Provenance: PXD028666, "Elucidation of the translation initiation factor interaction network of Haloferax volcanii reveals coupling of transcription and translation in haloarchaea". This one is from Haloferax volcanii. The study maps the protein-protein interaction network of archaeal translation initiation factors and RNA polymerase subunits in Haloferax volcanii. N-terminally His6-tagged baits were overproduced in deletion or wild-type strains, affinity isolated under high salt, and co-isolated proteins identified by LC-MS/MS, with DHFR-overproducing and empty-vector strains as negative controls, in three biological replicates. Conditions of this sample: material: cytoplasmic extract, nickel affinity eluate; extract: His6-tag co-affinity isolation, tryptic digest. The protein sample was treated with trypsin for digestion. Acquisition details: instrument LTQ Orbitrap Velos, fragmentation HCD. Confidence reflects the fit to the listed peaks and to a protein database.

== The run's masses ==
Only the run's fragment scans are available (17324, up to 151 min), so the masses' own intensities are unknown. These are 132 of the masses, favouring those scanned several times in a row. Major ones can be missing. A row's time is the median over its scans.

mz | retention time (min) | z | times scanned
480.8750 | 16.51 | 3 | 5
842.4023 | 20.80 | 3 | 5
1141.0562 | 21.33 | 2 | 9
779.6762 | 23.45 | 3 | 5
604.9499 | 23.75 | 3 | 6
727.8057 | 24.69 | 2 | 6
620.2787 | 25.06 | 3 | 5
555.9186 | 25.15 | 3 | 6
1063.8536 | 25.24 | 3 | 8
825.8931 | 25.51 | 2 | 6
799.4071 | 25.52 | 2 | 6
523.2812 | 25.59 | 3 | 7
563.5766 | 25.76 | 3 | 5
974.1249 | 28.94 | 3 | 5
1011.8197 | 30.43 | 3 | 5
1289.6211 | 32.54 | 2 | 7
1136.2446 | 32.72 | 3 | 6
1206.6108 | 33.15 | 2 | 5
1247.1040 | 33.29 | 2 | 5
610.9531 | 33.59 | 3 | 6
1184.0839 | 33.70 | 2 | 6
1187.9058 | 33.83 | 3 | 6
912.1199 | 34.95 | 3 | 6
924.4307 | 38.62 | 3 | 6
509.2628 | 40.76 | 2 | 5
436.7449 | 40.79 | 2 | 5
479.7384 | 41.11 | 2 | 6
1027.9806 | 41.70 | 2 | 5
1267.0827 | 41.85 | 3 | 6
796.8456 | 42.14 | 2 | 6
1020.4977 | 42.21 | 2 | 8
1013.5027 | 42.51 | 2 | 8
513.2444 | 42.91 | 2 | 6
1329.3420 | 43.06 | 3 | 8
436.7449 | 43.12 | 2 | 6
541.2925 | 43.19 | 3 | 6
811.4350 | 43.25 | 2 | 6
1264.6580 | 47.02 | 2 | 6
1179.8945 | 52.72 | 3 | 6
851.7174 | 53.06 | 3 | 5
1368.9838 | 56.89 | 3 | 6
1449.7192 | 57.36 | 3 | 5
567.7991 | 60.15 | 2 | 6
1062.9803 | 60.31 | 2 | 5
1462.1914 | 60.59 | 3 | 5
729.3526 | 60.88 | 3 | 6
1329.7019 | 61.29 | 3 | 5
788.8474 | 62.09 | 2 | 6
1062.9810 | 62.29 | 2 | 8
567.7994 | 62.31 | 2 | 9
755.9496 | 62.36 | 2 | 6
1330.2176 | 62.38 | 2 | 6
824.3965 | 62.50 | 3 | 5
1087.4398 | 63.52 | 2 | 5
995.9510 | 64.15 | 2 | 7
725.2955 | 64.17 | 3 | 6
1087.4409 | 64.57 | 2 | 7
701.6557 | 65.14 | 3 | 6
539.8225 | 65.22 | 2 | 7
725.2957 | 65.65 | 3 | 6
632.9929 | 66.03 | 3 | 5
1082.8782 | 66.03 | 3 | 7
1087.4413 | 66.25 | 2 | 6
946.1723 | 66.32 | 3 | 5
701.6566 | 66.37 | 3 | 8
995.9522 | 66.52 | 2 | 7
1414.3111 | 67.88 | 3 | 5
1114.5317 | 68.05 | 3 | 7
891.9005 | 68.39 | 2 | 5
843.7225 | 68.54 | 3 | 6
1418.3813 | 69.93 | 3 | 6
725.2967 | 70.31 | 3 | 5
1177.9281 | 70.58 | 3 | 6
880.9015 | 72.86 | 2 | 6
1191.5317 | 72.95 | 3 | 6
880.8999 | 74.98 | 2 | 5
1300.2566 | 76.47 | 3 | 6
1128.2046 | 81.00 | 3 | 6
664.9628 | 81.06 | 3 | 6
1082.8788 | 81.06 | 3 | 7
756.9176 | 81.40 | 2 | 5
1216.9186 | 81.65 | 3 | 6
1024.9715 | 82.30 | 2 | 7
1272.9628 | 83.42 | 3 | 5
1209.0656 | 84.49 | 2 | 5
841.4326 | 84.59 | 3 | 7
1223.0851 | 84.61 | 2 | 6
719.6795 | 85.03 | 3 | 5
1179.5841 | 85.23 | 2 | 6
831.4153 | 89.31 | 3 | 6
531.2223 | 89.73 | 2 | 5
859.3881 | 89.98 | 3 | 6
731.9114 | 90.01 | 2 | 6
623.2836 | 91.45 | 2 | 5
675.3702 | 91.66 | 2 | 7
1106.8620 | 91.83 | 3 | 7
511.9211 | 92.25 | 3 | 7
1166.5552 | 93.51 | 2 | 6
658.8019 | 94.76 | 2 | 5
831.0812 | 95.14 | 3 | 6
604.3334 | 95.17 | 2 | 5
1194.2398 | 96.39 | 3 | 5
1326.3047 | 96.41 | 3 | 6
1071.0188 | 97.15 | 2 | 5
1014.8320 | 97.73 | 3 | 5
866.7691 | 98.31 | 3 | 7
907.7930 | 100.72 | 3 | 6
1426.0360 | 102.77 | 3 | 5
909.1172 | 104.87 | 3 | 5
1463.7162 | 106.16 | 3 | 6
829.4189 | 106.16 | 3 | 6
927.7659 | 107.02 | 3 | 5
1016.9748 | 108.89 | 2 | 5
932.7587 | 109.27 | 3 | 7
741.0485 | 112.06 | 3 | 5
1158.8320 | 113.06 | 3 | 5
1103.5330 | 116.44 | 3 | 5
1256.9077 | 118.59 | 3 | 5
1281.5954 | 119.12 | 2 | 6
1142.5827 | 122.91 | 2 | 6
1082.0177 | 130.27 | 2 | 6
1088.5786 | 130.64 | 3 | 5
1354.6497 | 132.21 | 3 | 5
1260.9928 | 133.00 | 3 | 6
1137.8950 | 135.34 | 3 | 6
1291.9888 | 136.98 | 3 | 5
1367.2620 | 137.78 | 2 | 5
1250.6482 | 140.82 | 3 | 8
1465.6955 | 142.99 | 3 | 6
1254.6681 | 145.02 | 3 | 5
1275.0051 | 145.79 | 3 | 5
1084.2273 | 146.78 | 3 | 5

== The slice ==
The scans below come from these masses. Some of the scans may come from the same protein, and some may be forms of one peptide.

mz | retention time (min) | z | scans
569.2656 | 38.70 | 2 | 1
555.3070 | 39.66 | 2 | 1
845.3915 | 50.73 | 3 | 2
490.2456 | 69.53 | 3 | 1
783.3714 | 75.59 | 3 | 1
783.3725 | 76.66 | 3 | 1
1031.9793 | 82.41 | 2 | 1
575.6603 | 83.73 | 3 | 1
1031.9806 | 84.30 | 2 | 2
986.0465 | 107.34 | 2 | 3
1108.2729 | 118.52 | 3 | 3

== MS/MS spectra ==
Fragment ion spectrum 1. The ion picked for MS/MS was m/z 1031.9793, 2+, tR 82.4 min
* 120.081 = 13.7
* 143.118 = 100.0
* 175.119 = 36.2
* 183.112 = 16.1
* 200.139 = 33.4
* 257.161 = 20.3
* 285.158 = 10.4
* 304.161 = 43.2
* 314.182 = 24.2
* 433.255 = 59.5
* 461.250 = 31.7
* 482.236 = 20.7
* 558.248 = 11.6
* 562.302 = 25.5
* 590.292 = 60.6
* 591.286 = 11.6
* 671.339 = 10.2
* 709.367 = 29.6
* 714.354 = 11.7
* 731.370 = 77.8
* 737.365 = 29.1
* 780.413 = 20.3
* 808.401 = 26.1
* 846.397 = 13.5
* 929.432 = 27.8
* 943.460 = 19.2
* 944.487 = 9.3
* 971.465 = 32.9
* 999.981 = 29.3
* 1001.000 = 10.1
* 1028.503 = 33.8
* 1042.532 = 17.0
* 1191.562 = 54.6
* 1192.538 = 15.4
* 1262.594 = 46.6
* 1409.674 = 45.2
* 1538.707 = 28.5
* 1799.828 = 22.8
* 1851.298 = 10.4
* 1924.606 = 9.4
Fragment assignments: y1 +R (175.119) | y2 +E (304.161) | y6 (731.370) | y7 +D (846.397) | y6-NH3 (714.354) | imm. F (120.081)
Peptide call: GKSGFEFAYVMDNLAEER (0.60)
From: a variant or close relative of Elongation factor 1-alpha (tuf, A0A6C0USX6), if the peptide is right

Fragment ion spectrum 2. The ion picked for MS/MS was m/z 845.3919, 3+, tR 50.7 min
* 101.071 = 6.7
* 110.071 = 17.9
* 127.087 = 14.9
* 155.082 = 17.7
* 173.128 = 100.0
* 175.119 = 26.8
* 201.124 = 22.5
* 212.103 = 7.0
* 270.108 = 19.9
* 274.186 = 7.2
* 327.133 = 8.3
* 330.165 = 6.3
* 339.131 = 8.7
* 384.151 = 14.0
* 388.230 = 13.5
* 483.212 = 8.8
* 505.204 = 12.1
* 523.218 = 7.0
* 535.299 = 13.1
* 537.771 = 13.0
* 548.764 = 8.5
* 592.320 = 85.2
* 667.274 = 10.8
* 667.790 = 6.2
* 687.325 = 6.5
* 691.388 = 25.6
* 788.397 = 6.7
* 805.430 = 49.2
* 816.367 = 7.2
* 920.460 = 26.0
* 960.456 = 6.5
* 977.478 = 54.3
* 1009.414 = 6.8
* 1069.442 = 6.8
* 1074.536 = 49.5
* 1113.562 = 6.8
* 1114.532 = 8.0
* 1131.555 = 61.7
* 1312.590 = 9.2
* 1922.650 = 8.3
Fragment assignments: y1 +R (175.119) | y2 +V (274.186) | y3 +N (388.230) | y4 +F (535.299) | y5 +G (592.320) | y6 +V (691.388) | y7 +N (805.430) | y8 +D (920.460) | y9 +G (977.478) | y10 +P (1074.536) | y10²⁺ (537.771) | y11 +G (1131.555) | y7-NH3 (788.397) | y9-NH3 (960.456) | y11-NH3 (1114.532) | internal-GP-CO (127.087) | internal-GP (155.082) | internal-GPG (212.103) | internal-PGD (270.108) | internal-PGDN (384.151) | imm. H (110.071)
Peptide call: TIEMHHEEVPEAGPGDNVGFNVR (0.99)
From: a variant or close relative of Elongation factor 1-alpha (tuf, A0A6C0USX6)

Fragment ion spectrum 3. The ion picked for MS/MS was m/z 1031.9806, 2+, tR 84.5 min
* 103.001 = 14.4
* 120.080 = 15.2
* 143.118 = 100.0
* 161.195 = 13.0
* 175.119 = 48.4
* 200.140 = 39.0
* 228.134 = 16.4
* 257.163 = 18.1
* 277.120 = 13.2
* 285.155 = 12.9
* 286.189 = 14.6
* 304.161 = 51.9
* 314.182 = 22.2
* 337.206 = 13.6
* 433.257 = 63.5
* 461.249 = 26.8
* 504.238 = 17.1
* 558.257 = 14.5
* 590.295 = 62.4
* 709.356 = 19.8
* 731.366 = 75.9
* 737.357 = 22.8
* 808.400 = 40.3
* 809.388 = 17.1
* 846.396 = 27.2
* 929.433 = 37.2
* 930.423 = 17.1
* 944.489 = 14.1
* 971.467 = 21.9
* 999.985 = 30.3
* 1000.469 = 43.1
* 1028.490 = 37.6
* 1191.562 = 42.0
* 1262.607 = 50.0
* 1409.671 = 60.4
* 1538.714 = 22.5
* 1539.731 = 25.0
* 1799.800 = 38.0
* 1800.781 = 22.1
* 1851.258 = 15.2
Fragment assignments: y1 +R (175.119) | y2 +E (304.161) | y4 +AE (504.238) | y6 +NL (731.366) | y7 +D (846.396) | y16-H2O²⁺ (930.423) | imm. F (120.080)
Peptide call: GKSGFEFAYVMDNLAEER (0.90)
From: a variant or close relative of Elongation factor 1-alpha (tuf, A0A6C0USX6)

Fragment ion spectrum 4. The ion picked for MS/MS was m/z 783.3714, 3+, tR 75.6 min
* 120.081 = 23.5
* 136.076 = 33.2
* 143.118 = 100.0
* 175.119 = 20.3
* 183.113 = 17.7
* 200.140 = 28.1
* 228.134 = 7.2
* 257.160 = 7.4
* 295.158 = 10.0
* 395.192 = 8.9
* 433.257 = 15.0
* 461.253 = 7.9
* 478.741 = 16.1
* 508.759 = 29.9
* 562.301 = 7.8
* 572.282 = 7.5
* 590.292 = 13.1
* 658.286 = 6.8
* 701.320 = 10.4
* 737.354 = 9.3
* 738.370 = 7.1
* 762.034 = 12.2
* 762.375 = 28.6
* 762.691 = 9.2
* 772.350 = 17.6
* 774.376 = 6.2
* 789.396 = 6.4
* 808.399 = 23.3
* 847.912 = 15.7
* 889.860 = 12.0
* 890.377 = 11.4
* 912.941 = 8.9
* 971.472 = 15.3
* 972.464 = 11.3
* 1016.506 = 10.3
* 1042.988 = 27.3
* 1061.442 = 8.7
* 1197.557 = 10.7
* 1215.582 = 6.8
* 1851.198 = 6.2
Relative to scan 3, this peptide measures about 285.15 Da heavier. Shared peaks include scan 3's y1. Moved by the same mass: that scan's y4 to 789.396 (y6 here), y6 to 1016.506 (y8 here).
Fragment assignments: y1 +R (175.119) | y4²⁺ +ERE (295.158) | y6 +AE (789.396) | y6²⁺ (395.192) | y8 +NL (1016.506) | y8²⁺ (508.759) | y4-NH3 (572.282) | y5-NH3 (701.320) | y6-NH3 (772.350) | b12-NH3²⁺ (658.286) | imm. F (120.081) | imm. Y (136.076)
Peptide call: GKSGFEFAYVMDNLAEERER (0.60)
From: a variant or close relative of Elongation factor 1-alpha (tuf, A0A6C0USX6), if the peptide is right

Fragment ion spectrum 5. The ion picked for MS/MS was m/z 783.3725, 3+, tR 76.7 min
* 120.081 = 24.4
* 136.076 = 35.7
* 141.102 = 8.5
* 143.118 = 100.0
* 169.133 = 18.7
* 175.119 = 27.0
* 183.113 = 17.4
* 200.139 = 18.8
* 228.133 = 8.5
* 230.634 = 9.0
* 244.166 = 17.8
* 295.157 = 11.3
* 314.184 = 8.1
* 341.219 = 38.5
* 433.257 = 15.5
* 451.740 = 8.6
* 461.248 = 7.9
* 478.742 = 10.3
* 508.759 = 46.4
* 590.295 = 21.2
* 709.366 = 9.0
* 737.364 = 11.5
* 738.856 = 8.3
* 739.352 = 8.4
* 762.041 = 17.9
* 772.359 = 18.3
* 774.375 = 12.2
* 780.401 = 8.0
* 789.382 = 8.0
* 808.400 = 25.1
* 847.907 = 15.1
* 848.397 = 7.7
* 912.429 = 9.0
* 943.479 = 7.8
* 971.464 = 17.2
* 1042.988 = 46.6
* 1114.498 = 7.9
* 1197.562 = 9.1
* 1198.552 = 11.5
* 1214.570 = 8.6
Fragment assignments: y1 +R (175.119) | y3²⁺ +RE (230.634) | y4²⁺ +E (295.157) | y6 +AE (789.382) | y7²⁺ +L (451.740) | y8²⁺ +N (508.759) | y6-NH3 (772.359) | y9-NH3 (1114.498) | imm. F (120.081) | imm. Y (136.076)
Peptide call: GKSGFEFAYVMDNLAEERER (0.90)
From: a variant or close relative of Elongation factor 1-alpha (tuf, A0A6C0USX6)

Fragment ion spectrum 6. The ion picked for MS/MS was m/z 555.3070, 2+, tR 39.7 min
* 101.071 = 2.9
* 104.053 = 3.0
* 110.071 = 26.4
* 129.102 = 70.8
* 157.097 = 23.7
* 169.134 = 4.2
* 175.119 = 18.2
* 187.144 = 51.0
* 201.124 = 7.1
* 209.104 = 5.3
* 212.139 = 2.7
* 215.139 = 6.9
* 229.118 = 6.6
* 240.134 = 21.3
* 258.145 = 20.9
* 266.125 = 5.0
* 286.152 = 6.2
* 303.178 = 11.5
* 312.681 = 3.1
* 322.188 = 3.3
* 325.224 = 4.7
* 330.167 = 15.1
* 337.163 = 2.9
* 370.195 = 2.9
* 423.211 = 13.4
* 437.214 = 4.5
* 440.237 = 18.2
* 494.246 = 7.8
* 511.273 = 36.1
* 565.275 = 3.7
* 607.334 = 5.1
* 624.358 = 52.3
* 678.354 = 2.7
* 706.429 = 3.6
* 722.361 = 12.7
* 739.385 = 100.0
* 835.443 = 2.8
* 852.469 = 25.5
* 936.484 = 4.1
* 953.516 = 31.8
Fragment assignments: y1 +R (175.119) | y2 +Q (303.178) | y3 +H (440.237) | y4 +A (511.273) | y5 +I (624.358) | y5²⁺ (312.681) | y6 +D (739.385) | y6²⁺ (370.195) | y7 +I (852.469) | y8 +T (953.516) | b2 +GV (157.097) | b3 +T (258.145) | y2-NH3 (286.152) | y3-NH3 (423.211) | y4-NH3 (494.246) | y5-NH3 (607.334) | y6-NH3 (722.361) | y7-NH3 (835.443) | y8-NH3 (936.484) | b3-H2O (240.134) | a2 (129.102) | internal-TI-CO (187.144) | internal-VT (201.124) | internal-AH (209.104) | internal-TI (215.139) | internal-ID (229.118) | internal-HQ (266.125) | internal-IAH (322.188) | internal-TID (330.167) | internal-AHQ (337.163) | internal-DIAH (437.214) | imm. Q (101.071) | imm. H (110.071)
Peptide call: GVTIDIAHQR (0.99)
From: a variant or close relative of Elongation factor 1-alpha (tuf, A0A6C0USX6)

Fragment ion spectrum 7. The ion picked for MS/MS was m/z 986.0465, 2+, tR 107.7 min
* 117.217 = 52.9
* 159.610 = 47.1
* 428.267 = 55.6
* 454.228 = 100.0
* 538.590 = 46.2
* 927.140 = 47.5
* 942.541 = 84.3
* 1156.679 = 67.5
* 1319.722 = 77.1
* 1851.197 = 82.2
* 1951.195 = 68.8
Fragment assignments: y4 (428.267) | y10 (942.541) | y12 +TI (1156.679) | y13 +Y (1319.722) | internal-PIQD (454.228)
Peptide call: VPIQDVYTISGIGTVPVGR (0.60)
From: a variant or close relative of Elongation factor 1-alpha (tuf, A0A6C0USX6), if the peptide is right

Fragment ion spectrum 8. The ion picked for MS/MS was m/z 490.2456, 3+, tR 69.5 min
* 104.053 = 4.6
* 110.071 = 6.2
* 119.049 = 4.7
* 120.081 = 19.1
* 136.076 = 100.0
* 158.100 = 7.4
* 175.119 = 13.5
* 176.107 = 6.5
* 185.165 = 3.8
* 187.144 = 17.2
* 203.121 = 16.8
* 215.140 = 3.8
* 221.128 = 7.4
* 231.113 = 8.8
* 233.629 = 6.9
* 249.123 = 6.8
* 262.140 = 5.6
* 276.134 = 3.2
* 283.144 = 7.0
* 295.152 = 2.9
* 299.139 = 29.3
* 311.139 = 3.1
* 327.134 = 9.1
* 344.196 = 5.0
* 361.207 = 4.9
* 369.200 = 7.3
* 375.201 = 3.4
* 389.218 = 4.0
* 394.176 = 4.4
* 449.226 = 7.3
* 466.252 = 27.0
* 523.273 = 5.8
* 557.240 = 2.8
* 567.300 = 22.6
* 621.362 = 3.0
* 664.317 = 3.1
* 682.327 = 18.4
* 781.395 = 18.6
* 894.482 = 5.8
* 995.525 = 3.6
Fragment assignments: y1 +R (175.119) | y3 +GH (369.200) | y4 +P (466.252) | y4²⁺ (233.629) | y5 +T (567.300) | y6 +D (682.327) | y7 +V (781.395) | y8 +I (894.482) | y9 +T (995.525) | b2 +YY (327.134) | y2-NH3 (295.152) | y4-NH3 (449.226) | y6-H2O (664.317) | b4-H2O (557.240) | a2 (299.139) | internal-TI-CO (187.144) | internal-TI (215.140) | internal-FT-CO (221.128) | internal-FT-H2O (231.113) | internal-FT (249.123) | internal-YF-CO (283.144) | internal-YF (311.139) | imm. H (110.071) | imm. F (120.081) | imm. Y (136.076)
Peptide call: YYFTIVDTPGHR (0.99)
From: a variant or close relative of Elongation factor 1-alpha (tuf, A0A6C0USX6)

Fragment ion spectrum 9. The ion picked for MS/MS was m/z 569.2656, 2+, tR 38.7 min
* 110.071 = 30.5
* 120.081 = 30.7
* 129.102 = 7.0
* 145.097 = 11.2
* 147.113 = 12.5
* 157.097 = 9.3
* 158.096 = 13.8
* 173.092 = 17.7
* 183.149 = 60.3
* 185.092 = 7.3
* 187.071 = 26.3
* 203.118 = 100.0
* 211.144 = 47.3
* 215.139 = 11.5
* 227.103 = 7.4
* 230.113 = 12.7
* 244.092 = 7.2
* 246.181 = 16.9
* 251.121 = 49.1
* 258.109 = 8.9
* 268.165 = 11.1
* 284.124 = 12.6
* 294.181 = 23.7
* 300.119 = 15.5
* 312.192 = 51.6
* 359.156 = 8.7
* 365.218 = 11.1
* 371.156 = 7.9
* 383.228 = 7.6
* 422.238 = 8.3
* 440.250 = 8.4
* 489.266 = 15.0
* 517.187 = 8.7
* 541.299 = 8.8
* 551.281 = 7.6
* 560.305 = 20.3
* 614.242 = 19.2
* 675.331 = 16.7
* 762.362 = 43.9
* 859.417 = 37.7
Fragment assignments: y1 +K (147.113) | y2 +V (246.181) | y5 +GGE (489.266) | y6 +A (560.305) | y7 +D (675.331) | y8 +S (762.362) | y9 +P (859.417) | y1-H2O (129.102) | a2 (251.121) | internal-DAG (244.092) | internal-PSD (300.119) | internal-PSDA (371.156) | imm. F (120.081)
Peptide call: FMPSDAGGEVK (0.99)
From: a variant or close relative of Elongation factor 1-alpha (tuf, A0A6C0USX6)

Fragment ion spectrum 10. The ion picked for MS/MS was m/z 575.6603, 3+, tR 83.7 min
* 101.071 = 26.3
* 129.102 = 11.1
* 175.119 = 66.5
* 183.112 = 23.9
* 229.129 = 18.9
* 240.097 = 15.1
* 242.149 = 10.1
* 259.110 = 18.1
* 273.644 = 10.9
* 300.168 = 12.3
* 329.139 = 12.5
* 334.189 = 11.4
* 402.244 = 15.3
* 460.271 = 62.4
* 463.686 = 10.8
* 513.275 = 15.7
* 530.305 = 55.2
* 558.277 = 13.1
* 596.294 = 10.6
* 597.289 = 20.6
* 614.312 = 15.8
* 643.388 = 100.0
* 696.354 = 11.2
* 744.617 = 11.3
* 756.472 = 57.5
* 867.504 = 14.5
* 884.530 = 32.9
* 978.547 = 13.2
Fragment assignments: y1 +R (175.119) | y3 +QV (402.244) | y4 +Q (530.305) | y5 +L (643.388) | y6 +L (756.472) | y7 +Q (884.530) | b5 (614.312) | y4-NH3 (513.275) | y7-NH3 (867.504) | b5-NH3 (597.289) | b6-NH3 (696.354) | a1 (101.071) | internal-QL (242.149)
Peptide call: QVKEEVQQLLQQVR (0.99)
From: a variant or close relative of Elongation factor 1-alpha (tuf, A0A6C0USX6)

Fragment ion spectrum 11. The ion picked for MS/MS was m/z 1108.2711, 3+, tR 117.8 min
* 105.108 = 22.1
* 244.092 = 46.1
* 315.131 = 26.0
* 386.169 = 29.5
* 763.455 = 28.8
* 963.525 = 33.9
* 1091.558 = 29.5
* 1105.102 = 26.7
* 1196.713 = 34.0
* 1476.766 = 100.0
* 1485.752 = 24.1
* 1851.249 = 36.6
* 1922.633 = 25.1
Fragment assignments: y7 (763.455) | y9 +AE (963.525) | y14 (1476.766) | b3 +AGD (244.092) | b4 +A (315.131) | b5 +A (386.169)
Peptide call: AGDAAVVTLRPQKPLSIEPSSEIAELGSFAIR (0.60)
From: a variant or close relative of Elongation factor 1-alpha (tuf, A0A6C0USX6), if the peptide is right

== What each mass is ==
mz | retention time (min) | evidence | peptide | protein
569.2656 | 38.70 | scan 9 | FMPSDAGGEVK | a variant or close relative of tuf
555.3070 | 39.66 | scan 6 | GVTIDIAHQR | a variant or close relative of tuf
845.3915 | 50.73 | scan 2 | TIEMHHEEVPEAGPGDNVGFNVR | a variant or close relative of tuf
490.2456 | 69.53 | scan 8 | YYFTIVDTPGHR | a variant or close relative of tuf
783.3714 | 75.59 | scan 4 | GKSGFEFAYVMDNLAEERER (uncertain) | a variant or close relative of tuf, if the peptide is right
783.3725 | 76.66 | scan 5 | GKSGFEFAYVMDNLAEERER | a variant or close relative of tuf
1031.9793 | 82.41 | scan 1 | GKSGFEFAYVMDNLAEER (uncertain) | a variant or close relative of tuf, if the peptide is right
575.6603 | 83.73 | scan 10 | QVKEEVQQLLQQVR | a variant or close relative of tuf
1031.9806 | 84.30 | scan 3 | GKSGFEFAYVMDNLAEER | a variant or close relative of tuf
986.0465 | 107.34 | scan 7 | VPIQDVYTISGIGTVPVGR (uncertain) | a variant or close relative of tuf, if the peptide is right
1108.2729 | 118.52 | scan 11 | AGDAAVVTLRPQKPLSIEPSSEIAELGSFAIR (uncertain) | a variant or close relative of tuf, if the peptide is right

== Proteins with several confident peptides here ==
- Scans 2, 3, 5, 6, 8, 9 and 10: 7 peptides of Elongation factor 1-alpha (tuf, A0A6C0USX6) or of its close relatives. Scans 1, 4, 7 and 11 may belong here too.